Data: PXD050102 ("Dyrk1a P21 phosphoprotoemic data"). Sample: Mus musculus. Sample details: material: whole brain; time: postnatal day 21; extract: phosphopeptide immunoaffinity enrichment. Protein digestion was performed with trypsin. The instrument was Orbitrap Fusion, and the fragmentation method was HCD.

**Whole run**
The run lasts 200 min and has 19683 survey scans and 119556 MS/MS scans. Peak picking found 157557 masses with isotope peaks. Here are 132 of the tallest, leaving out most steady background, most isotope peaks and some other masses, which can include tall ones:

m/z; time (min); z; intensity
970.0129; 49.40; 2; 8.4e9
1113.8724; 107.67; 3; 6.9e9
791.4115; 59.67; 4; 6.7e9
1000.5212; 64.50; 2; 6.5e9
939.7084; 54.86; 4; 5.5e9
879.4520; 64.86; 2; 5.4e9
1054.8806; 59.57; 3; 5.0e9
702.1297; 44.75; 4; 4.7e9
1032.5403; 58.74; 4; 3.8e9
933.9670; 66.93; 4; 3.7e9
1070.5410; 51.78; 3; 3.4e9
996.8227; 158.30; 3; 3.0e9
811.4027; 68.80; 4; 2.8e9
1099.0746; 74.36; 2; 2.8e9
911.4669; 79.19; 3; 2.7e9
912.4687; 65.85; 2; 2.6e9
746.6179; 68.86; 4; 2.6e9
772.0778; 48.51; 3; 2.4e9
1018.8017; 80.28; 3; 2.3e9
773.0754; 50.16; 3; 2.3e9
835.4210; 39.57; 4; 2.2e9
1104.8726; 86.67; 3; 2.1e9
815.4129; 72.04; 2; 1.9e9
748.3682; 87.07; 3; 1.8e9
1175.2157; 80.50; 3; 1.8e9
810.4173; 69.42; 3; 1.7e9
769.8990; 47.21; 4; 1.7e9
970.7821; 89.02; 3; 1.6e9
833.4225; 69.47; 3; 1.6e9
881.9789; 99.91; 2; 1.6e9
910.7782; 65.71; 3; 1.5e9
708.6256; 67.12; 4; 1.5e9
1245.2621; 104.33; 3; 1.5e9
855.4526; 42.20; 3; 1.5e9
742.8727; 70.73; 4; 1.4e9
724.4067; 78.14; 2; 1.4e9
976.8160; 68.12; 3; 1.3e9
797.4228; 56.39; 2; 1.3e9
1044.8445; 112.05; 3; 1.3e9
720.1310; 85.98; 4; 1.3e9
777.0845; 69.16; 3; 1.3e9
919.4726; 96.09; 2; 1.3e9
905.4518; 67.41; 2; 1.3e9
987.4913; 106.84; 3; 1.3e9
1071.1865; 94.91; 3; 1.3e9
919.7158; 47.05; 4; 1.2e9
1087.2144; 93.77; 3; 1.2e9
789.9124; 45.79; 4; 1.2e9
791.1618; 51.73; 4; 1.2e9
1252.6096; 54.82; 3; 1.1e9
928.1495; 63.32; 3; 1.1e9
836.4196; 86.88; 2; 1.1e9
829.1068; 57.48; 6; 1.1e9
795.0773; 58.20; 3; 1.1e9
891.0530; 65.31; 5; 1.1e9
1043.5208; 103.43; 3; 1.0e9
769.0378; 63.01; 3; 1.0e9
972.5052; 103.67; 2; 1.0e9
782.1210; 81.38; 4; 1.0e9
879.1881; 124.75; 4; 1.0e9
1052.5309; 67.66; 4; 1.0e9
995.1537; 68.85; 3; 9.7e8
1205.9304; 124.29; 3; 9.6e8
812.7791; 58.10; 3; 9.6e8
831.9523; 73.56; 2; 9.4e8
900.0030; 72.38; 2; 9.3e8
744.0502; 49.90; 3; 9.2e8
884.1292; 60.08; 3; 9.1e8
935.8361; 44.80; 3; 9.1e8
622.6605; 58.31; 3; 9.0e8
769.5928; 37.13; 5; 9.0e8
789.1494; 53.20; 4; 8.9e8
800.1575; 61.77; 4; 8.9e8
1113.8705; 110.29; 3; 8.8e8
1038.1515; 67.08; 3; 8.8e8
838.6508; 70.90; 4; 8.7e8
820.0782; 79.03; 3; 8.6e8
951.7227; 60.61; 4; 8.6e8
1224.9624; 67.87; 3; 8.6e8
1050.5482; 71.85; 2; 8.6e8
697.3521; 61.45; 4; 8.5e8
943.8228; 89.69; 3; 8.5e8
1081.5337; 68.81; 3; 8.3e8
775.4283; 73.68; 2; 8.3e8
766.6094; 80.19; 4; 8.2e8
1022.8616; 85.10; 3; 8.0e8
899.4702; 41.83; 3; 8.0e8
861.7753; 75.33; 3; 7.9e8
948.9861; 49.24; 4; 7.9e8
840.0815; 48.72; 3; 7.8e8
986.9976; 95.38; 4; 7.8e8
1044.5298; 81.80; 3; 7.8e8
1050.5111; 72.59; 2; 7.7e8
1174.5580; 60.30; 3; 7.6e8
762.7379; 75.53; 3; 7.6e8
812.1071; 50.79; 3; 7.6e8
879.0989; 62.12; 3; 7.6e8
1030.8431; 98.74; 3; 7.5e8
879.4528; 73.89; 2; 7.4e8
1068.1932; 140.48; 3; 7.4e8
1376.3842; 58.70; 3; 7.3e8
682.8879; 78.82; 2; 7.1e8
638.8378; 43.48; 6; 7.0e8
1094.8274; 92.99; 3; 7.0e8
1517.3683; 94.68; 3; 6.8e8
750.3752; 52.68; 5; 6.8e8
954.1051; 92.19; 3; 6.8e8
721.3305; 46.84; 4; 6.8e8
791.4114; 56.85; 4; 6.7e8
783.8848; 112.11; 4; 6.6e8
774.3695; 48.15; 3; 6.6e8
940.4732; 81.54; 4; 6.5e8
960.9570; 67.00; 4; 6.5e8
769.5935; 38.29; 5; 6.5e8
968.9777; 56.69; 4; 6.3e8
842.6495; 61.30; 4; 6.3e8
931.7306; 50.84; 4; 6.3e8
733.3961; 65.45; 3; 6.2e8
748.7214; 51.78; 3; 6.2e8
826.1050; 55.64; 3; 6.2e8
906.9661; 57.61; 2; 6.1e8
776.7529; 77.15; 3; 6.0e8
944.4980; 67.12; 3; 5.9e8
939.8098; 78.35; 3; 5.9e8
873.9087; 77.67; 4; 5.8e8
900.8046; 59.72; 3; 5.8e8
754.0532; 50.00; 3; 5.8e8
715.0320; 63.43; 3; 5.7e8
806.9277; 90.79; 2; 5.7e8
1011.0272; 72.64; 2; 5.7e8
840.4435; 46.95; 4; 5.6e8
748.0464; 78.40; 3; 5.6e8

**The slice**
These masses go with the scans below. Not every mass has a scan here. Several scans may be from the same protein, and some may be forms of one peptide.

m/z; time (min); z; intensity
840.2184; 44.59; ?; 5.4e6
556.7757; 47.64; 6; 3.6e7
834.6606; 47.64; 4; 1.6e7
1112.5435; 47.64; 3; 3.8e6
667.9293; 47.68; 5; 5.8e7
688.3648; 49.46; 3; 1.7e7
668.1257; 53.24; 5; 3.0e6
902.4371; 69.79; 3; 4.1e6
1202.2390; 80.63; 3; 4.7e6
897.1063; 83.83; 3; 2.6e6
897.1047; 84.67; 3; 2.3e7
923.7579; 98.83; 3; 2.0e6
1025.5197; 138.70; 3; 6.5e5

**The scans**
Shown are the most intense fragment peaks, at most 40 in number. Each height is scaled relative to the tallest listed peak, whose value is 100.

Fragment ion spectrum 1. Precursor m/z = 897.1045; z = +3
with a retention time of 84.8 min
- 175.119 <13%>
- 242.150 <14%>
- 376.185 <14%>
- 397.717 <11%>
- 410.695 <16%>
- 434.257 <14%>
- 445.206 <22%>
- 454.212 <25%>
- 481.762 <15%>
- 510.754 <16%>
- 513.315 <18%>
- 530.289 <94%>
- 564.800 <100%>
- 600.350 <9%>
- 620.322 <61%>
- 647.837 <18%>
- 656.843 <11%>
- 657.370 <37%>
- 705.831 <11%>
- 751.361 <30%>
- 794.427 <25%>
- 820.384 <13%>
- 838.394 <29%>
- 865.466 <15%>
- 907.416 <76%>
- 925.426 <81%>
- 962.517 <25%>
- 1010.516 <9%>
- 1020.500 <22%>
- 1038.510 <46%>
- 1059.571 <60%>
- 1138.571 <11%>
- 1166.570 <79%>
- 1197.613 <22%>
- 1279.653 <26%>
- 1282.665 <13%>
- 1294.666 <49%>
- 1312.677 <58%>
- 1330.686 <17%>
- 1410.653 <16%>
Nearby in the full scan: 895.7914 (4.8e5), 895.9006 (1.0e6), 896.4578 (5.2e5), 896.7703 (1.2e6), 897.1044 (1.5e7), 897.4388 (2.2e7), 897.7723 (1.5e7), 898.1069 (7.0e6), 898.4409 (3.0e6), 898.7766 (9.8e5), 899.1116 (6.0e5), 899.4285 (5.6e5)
Best candidate: [+304.2071]-EADMSSIQIPSS[+79.9663]PPAHGSPQLR
Probability correct: 95%
From: Serine/threonine-protein phosphatase 6 regulatory subunit 1 (Ppp6r1, Q7TSI3)
Annotated peaks:
564.80,y_11-H3PO4²⁺
530.29,y_10²⁺
925.43,b_6
1166.57,b_8
907.42,b_6-H2O
620.32,b_3
1059.57,y_10
1312.68,y_13-H3PO4
1038.51,b_7
657.37,y_6
751.36,b_4
838.39,b_5
1279.65,b_9
962.52,y_9
794.43,y_7
1020.50,b_7-H2O
513.32,y_4
1410.65,y_13
481.76,y_9²⁺
865.47,y_8
242.15,IQ internal
434.26,b_1
175.12,y_1
820.38,b_5-H2O
705.83,y_13²⁺
656.84,y_13-H3PO4²⁺
1138.57,a_8
397.72,y_7²⁺
600.35,y_5
1010.52,a_7

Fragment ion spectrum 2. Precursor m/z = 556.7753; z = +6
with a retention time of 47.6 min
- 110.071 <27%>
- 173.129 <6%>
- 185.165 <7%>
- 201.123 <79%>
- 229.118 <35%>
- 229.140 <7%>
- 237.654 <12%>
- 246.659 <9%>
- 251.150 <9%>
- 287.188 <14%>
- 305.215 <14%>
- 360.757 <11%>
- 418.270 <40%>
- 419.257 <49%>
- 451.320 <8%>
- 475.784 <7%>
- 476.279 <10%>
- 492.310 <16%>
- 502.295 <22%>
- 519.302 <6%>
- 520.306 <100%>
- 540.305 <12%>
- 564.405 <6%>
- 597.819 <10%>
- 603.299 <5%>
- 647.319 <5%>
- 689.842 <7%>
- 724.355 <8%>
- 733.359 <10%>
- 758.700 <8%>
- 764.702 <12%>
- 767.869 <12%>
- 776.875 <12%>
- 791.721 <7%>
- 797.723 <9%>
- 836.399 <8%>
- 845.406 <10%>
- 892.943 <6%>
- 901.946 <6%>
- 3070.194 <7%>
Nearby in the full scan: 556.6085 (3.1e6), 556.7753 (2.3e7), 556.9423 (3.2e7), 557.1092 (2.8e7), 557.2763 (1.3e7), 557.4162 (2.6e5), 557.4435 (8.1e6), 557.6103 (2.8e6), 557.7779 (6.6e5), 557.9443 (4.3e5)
Best candidate: [+304.2071]-NTVDLVNTHHLHSSS[+79.9663]DDEDDRLK[+304.2071]
Probability correct: 85%
Alternative assignments: [+304.2071]-NTVDLVNTHHLHSS[+79.9663]SDDEDDRLK[+304.2071], probability 10%
Same sequence; the site is what is uncertain.
From: Serine/threonine-protein phosphatase 6 regulatory subunit 1 (Ppp6r1, Q7TSI3)
Annotated peaks (first sequence):
520.31,b_2
201.12,TV internal
419.26,b_1
418.27,y_4²⁺
229.12,DL internal
110.07,imm H
502.30,b_2-H2O
492.31,a_2
305.22,whole tag
540.31,y_6²⁺
776.88,y_11-H3PO4²⁺
360.76,y_3²⁺
845.41,y_12-H3PO4²⁺
597.82,y_7²⁺
733.36,y_10-H3PO4²⁺
251.15,HL internal
451.32,y_1
689.84,y_9-H3PO4²⁺
475.78,y_5²⁺
173.13,TV-CO internal
564.41,y_2
901.95,y_13-H3PO4²⁺

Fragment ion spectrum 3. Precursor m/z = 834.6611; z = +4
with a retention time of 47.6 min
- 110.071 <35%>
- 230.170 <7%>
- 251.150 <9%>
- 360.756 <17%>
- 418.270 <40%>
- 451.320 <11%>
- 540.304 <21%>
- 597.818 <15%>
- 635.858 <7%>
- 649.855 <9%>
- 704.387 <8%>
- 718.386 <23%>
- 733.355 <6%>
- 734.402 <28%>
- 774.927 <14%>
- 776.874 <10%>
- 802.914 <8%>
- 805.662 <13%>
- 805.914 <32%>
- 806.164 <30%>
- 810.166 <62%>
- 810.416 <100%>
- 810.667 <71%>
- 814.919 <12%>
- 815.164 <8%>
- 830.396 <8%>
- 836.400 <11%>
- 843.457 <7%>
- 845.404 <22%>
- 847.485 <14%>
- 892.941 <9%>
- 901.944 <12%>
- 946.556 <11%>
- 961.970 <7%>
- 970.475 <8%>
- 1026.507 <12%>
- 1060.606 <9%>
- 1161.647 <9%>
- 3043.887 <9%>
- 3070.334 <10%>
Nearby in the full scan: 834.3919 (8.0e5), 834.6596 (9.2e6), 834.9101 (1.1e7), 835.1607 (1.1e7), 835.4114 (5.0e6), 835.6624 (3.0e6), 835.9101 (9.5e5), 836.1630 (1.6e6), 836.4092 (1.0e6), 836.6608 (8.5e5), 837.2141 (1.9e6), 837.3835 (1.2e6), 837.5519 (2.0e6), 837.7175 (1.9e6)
Same neutral mass as scan 2, at another charge and at about the same time. Shared peaks include scan 2's y_1, y_3²⁺, y_4²⁺, y_6²⁺ and y_7²⁺.
Best candidate: [+304.2071]-NTVDLVNTHHLHSSS[+79.9663]DDEDDRLK[+304.2071]
Probability correct: 70%
Alternative assignments: [+304.2071]-NTVDLVNTHHLHSS[+79.9663]SDDEDDRLK[+304.2071], probability 25%
Same sequence; the site is what is uncertain.
From: Serine/threonine-protein phosphatase 6 regulatory subunit 1 (Ppp6r1, Q7TSI3)
Annotated peaks (first sequence):
810.42,parent-H3PO4⁴⁺ M+1
810.67,parent-H3PO4⁴⁺ M+2
810.17,parent-H3PO4⁴⁺
418.27,y_4²⁺
110.07,imm H
734.40,b_4
718.39,b_10²⁺
845.40,y_12-H3PO4²⁺
540.30,y_6²⁺
360.76,y_3²⁺
597.82,y_7²⁺
774.93,b_11²⁺
847.49,b_5
901.94,y_13-H3PO4²⁺
946.56,b_6
451.32,y_1
776.87,y_11-H3PO4²⁺
1161.65,b_8
649.86,b_9²⁺
251.15,HL internal
1060.61,b_7
970.48,y_14-H3PO4²⁺
843.46,b_12²⁺
733.36,y_10-H3PO4²⁺

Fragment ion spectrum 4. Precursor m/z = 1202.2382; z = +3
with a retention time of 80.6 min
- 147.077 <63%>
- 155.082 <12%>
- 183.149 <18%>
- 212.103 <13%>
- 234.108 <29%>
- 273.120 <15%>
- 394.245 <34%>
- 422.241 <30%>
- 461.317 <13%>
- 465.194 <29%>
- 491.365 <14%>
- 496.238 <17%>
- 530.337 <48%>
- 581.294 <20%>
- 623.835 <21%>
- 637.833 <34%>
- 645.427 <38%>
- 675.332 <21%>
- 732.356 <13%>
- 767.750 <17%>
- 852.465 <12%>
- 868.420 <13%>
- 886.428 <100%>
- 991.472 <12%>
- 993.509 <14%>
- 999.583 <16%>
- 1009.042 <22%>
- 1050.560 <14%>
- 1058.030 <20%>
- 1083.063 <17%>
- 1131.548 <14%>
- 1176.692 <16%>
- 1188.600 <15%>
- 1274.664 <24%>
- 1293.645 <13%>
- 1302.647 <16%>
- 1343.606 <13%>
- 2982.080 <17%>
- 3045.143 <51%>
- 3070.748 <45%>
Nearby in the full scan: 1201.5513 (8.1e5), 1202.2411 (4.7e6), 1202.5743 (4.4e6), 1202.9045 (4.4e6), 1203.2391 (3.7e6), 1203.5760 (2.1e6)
Best candidate: [+304.2071]-RS[+79.9663]PEHLGLPQSQSALEM[+15.9949]PN[+0.9840]GSTPGGPISSGSQ
Probability correct: 90%
From: Serine/threonine-protein phosphatase 6 regulatory subunit 1 (Ppp6r1, Q7TSI3)
Annotated peaks:
886.43,y_10
147.08,y_1
530.34,b_2-H3PO4
637.83,b_8²⁺
422.24,PGGPI internal
234.11,y_2
465.19,y_5
1274.66,b_8
1009.04,b_16-H3PO4²⁺
675.33,y_7
1058.03,b_16²⁺
581.29,b_7²⁺
496.24,b_5²⁺
1176.69,b_8-H3PO4
273.12,y_3-H2O
1188.60,b_19-H3PO4²⁺
993.51,b_15²⁺
461.32,b_1
1343.61,y_15
212.10,PGG internal
868.42,y_10-H2O
732.36,y_8
991.47,b_5
852.47,b_13-H3PO4²⁺
155.08,PG internal

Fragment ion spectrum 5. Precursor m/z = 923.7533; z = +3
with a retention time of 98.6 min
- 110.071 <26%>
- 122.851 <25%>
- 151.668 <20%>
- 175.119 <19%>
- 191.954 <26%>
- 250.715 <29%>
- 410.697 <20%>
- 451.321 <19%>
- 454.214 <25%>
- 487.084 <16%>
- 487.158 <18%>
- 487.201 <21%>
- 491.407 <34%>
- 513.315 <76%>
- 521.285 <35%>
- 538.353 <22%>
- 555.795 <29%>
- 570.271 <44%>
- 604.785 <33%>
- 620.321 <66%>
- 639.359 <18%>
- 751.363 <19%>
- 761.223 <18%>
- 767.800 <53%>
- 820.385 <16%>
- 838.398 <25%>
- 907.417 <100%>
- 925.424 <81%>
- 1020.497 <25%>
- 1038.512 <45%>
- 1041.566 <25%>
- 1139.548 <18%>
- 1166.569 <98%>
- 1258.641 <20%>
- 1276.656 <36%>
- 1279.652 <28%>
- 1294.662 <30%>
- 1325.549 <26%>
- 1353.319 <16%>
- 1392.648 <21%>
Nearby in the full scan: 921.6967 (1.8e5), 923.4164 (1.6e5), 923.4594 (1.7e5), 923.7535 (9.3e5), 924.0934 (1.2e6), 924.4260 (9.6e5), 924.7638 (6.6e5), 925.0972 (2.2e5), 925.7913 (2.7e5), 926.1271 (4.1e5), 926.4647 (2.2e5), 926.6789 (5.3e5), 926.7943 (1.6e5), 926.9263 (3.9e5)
Relative to scan 1, the neutral mass is about 79.95 Da heavier. The peaks in common include scan 1's b_4, b_5, b_6, b_7, b_8, b_9, y_1 and y_4. Moved by the same mass, divided by the ion's charge: scan 1's y_10²⁺ to 570.27.
Best candidate: [+304.2071]-EADMSSIQIPSS[+79.9663]PPAHGS[+79.9663]PQLR
Probability correct: 90%
From: Serine/threonine-protein phosphatase 6 regulatory subunit 1 (Ppp6r1, Q7TSI3)
Annotated peaks:
907.42,b_6-H2O
1166.57,b_8
925.42,b_6
513.32,y_4
620.32,b_3
1038.51,b_7
570.27,y_10²⁺
521.29,y_10-H3PO4²⁺
604.79,y_11-H3PO4²⁺
1279.65,b_9
110.07,imm H
1041.57,y_10-H3PO4
1020.50,b_7-H2O
838.40,b_5
1392.65,y_13-H3PO4
175.12,y_1
751.36,b_4
639.36,y_6-H3PO4
1139.55,y_10
820.39,b_5-H2O

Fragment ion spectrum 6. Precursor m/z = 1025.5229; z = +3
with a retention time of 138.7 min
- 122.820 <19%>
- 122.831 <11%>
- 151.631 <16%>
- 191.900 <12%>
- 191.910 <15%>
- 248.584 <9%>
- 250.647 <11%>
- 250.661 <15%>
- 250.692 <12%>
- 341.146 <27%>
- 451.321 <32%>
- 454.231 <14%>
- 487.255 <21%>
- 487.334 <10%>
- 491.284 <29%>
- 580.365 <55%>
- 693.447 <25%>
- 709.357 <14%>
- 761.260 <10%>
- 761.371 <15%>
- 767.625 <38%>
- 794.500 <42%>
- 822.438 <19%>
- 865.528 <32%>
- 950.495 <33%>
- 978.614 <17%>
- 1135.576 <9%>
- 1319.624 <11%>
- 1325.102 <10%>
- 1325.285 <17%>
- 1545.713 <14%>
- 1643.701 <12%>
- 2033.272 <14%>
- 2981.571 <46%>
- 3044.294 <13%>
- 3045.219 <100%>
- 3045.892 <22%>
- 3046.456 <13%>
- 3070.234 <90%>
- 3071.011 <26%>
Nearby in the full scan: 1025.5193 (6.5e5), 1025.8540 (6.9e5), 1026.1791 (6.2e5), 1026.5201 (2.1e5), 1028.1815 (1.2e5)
Best candidate: [+304.2071]-EQM[+15.9949]IQGQDS[+79.9663]PEPDQLLATLEK[+304.2071]
Probability correct: 90%
From: Serine/threonine-protein phosphatase 6 regulatory subunit 1 (Ppp6r1, Q7TSI3)
Annotated peaks:
580.37,y_2
794.50,y_4
950.50,b_5
451.32,y_1
865.53,y_5
341.15,PDQ internal
693.45,y_3
822.44,b_4
978.61,y_6
1545.71,b_11-H3PO4
454.23,PDQL internal
709.36,b_3
1643.70,b_11
1319.62,b_9-H3PO4
1135.58,b_7

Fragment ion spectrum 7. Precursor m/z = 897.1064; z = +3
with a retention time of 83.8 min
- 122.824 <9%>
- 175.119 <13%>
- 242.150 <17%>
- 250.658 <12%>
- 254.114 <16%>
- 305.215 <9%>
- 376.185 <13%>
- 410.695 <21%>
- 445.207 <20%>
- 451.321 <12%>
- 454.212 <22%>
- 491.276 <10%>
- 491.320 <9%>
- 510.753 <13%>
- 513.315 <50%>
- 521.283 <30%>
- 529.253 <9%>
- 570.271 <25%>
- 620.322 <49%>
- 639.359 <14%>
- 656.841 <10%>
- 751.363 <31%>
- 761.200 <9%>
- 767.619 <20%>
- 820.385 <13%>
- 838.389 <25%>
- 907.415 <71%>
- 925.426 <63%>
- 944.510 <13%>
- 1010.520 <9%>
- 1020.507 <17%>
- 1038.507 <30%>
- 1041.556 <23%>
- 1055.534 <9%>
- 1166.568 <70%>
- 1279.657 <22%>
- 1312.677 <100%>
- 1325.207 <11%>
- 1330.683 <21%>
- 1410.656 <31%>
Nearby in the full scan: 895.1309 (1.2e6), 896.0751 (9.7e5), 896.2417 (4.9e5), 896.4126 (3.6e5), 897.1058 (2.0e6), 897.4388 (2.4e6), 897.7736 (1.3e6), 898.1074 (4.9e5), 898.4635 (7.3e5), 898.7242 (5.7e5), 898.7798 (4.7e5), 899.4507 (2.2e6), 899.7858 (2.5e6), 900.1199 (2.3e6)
The same precursor as scan 1. A modification may sit on another residue here, which would move the fragments between the two sites. The peaks in common include scan 1's b_5, b_6, b_7, b_8, b_9, y_1, y_4 and y_13.
Best candidate: [+304.2071]-EADMSSIQIPSSPPAHGS[+79.9663]PQLR
Probability correct: 99%
From: Serine/threonine-protein phosphatase 6 regulatory subunit 1 (Ppp6r1, Q7TSI3)
Annotated peaks:
1312.68,y_13-H3PO4
907.42,b_6-H2O
1166.57,b_8
925.43,b_6
513.32,y_4
620.32,b_3
751.36,b_4
1410.66,y_13
521.28,y_10-H3PO4²⁺
1038.51,b_7
838.39,b_5
570.27,y_10²⁺
1041.56,y_10-H3PO4
1279.66,b_9
1020.51,b_7-H2O
242.15,IQ internal
639.36,y_6-H3PO4
944.51,y_9-H3PO4
820.39,b_5-H2O
175.12,y_1
656.84,y_13-H3PO4²⁺
305.22,whole tag
1010.52,a_7

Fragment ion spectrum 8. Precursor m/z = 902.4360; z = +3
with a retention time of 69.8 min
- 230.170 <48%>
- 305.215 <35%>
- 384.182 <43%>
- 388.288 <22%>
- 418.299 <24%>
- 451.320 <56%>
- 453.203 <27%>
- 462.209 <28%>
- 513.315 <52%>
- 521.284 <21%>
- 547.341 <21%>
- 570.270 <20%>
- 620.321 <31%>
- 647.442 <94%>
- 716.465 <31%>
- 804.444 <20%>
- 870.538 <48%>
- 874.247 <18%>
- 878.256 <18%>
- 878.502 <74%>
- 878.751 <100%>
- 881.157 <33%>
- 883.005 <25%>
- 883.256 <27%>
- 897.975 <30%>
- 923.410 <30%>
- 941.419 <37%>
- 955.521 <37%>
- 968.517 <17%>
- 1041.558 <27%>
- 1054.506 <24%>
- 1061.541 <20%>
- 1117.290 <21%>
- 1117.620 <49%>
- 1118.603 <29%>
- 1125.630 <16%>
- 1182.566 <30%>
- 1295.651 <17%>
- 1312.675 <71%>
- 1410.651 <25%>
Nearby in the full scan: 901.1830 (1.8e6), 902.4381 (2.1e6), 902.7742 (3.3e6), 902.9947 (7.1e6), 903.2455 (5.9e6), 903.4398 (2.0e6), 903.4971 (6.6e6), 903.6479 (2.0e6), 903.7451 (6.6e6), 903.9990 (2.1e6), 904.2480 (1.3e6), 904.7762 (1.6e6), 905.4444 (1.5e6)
Relative to scan 7, the neutral mass is about 15.99 Da heavier. Recurring here: that scan's b_3, y_4, y_10²⁺ and y_13. Moved by the same mass: that scan's b_6 to 941.42, b_7 to 1054.51, b_8 to 1182.57, b_9 to 1295.65.
Best candidate: [+304.2071]-EADM[+15.9949]SSIQIPSSPPAHGS[+79.9663]PQLR
Probability correct: 90%
From: Serine/threonine-protein phosphatase 6 regulatory subunit 1 (Ppp6r1, Q7TSI3)
Annotated peaks:
1312.68,y_13-H3PO4
513.32,y_4
941.42,b_6
305.22,whole tag
620.32,b_3
1182.57,b_8
923.41,b_6-H2O
1041.56,y_10-H3PO4
1410.65,y_13
1054.51,b_7
521.28,y_10-H3PO4²⁺
570.27,y_10²⁺
1295.65,b_9

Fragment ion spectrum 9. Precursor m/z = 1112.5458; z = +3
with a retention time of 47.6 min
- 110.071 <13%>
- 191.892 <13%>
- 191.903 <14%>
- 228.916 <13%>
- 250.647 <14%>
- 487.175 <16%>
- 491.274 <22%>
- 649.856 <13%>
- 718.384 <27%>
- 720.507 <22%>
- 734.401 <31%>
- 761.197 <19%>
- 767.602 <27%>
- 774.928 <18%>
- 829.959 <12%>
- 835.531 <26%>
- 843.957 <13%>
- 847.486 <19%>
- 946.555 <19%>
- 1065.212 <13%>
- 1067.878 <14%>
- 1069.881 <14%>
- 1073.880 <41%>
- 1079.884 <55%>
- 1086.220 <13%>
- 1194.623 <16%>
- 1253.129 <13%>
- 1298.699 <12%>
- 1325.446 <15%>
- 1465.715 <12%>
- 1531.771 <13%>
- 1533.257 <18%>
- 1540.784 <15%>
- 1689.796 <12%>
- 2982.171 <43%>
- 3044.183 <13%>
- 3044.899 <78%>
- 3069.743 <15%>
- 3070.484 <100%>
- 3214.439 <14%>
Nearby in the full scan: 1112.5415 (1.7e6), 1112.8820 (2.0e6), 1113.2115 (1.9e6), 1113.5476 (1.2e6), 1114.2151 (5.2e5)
Best candidate: [+304.2071]-NTVDLVNTHHLHSSS[+79.9663]DDEDDRLK[+304.2071]
Probability correct: 45%
Alternative assignments: [+304.2071]-NTVDLVNTHHLHSS[+79.9663]SDDEDDRLK[+304.2071], probability 35%; [+304.2071]-NTVDLVNTHHLHS[+79.9663]SSDDEDDRLK[+304.2071], probability 10%
Same sequence; the site is what is uncertain.
From: Serine/threonine-protein phosphatase 6 regulatory subunit 1 (Ppp6r1, Q7TSI3)
Annotated peaks (first sequence):
1079.88,parent-H3PO4³⁺
734.40,b_4
718.38,b_10²⁺
835.53,y_4
720.51,y_3
847.49,b_5
946.56,b_6
774.93,b_11²⁺
1194.62,y_7
649.86,b_9²⁺
110.07,imm H
1689.80,y_12-H3PO4
1465.72,y_10-H3PO4
1298.70,b_9

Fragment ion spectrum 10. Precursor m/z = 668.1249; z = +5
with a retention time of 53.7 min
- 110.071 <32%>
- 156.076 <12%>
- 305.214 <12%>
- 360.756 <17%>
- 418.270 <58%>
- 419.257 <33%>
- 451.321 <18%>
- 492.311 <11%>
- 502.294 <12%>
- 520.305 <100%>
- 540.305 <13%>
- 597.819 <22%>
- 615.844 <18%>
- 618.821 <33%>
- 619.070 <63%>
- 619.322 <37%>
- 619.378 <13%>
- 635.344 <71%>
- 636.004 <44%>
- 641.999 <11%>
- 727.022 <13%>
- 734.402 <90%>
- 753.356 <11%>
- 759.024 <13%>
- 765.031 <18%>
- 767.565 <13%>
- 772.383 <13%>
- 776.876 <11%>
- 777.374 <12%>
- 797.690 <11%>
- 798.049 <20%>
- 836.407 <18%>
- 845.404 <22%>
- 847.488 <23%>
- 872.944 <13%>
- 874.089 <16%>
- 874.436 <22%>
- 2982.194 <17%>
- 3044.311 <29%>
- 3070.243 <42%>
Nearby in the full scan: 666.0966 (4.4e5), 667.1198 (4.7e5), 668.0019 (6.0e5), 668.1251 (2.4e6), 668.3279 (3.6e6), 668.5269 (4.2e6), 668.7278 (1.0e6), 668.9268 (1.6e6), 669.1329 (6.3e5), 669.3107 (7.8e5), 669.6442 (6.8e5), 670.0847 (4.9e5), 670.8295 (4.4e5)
Best candidate: [+304.2071]-NTVDLVNTHHLHSS[+79.9663]SDDEDDRLK[+304.2071] at M+1
Probability correct: 40%
Alternative assignments: [+304.2071]-NTVDLVNTHHLHS[+79.9663]SSDDEDDRLK[+304.2071] at M+1, probability 30%; [+304.2071]-NTVDLVNTHHLHSSS[+79.9663]DDEDDRLK[+304.2071] at M+1, probability 25%
Same sequence; the site is what is uncertain.
From: Serine/threonine-protein phosphatase 6 regulatory subunit 1 (Ppp6r1, Q7TSI3)
Annotated peaks (first sequence):
520.31,b_2
734.40,b_4
418.27,y_4²⁺
419.26,b_1
110.07,imm H
847.49,b_5
845.40,y_12-H3PO4²⁺
597.82,y_7²⁺
451.32,y_1
360.76,y_3²⁺
619.38,b_3
540.31,y_6²⁺
502.29,b_2-H2O
305.21,whole tag
777.37,y_11-H3PO4²⁺ M+1
776.88,y_11-H3PO4²⁺
492.31,a_2

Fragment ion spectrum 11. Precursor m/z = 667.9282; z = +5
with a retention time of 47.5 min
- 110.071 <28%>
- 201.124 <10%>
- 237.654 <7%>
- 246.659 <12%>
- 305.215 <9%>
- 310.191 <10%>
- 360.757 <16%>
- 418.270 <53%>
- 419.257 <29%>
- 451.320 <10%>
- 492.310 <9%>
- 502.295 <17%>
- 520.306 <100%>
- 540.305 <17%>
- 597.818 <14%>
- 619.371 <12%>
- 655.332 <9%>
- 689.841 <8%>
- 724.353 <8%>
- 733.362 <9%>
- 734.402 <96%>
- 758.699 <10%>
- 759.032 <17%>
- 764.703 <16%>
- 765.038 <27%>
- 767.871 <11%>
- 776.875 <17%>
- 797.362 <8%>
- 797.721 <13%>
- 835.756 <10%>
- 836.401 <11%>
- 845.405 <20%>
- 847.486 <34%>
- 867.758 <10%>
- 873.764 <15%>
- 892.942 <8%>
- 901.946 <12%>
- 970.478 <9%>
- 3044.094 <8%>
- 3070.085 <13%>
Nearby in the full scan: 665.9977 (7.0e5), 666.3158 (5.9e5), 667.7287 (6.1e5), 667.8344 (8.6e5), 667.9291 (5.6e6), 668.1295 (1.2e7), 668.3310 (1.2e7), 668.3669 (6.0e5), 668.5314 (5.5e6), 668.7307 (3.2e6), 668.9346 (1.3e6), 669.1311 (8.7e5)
Same neutral mass as scan 2, in a different charge state and at about the same time. The peaks in common include that scan's b_1, b_2, y_1, y_3²⁺, y_4²⁺, y_6²⁺ and y_7²⁺.
Best candidate: [+304.2071]-NTVDLVNTHHLHSSS[+79.9663]DDEDDRLK[+304.2071]
Probability correct: 95%
From: Serine/threonine-protein phosphatase 6 regulatory subunit 1 (Ppp6r1, Q7TSI3)
Annotated peaks:
520.31,b_2
734.40,b_4
418.27,y_4²⁺
847.49,b_5
419.26,b_1
110.07,imm H
845.41,y_12-H3PO4²⁺
776.88,y_11-H3PO4²⁺
502.30,b_2-H2O
540.31,y_6²⁺
360.76,y_3²⁺
597.82,y_7²⁺
901.95,y_13-H3PO4²⁺
619.37,b_3
201.12,TV internal
451.32,y_1
492.31,a_2
655.33,y_8²⁺
733.36,y_10-H3PO4²⁺
970.48,y_14-H3PO4²⁺
305.22,whole tag
689.84,y_9-H3PO4²⁺
797.36,y_17³⁺

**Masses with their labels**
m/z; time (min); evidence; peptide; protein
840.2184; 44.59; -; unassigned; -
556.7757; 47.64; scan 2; [+304.2071]-NTVDLVNTHHLHSSS[+79.9663]DDEDDRLK[+304.2071] (site uncertain); Ppp6r1
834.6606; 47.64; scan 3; [+304.2071]-NTVDLVNTHHLHSSS[+79.9663]DDEDDRLK[+304.2071] (site uncertain); Ppp6r1
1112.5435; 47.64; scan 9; [+304.2071]-NTVDLVNTHHLHSSS[+79.9663]DDEDDRLK[+304.2071] (site uncertain); Ppp6r1
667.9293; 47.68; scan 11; [+304.2071]-NTVDLVNTHHLHSSS[+79.9663]DDEDDRLK[+304.2071]; Ppp6r1
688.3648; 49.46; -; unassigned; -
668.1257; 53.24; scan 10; [+304.2071]-NTVDLVNTHHLHSS[+79.9663]SDDEDDRLK[+304.2071] at M+1 (site uncertain); Ppp6r1
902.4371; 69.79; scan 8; [+304.2071]-EADM[+15.9949]SSIQIPSSPPAHGS[+79.9663]PQLR; Ppp6r1
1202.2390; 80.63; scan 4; [+304.2071]-RS[+79.9663]PEHLGLPQSQSALEM[+15.9949]PN[+0.9840]GSTPGGPISSGSQ; Ppp6r1
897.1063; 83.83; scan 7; [+304.2071]-EADMSSIQIPSSPPAHGS[+79.9663]PQLR; Ppp6r1
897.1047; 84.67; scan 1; [+304.2071]-EADMSSIQIPSS[+79.9663]PPAHGSPQLR; Ppp6r1
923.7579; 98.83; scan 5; [+304.2071]-EADMSSIQIPSS[+79.9663]PPAHGS[+79.9663]PQLR; Ppp6r1
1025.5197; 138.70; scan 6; [+304.2071]-EQM[+15.9949]IQGQDS[+79.9663]PEPDQLLATLEK[+304.2071]; Ppp6r1

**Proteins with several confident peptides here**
- Scans 1, 2, 3, 4, 5, 6, 7, 8, 9, 10 and 11: 4 peptides of Serine/threonine-protein phosphatase 6 regulatory subunit 1 (Ppp6r1, Q7TSI3). These scans cover residues 224-244, 517-539, 728-749 and 825-856 of its 856 residues.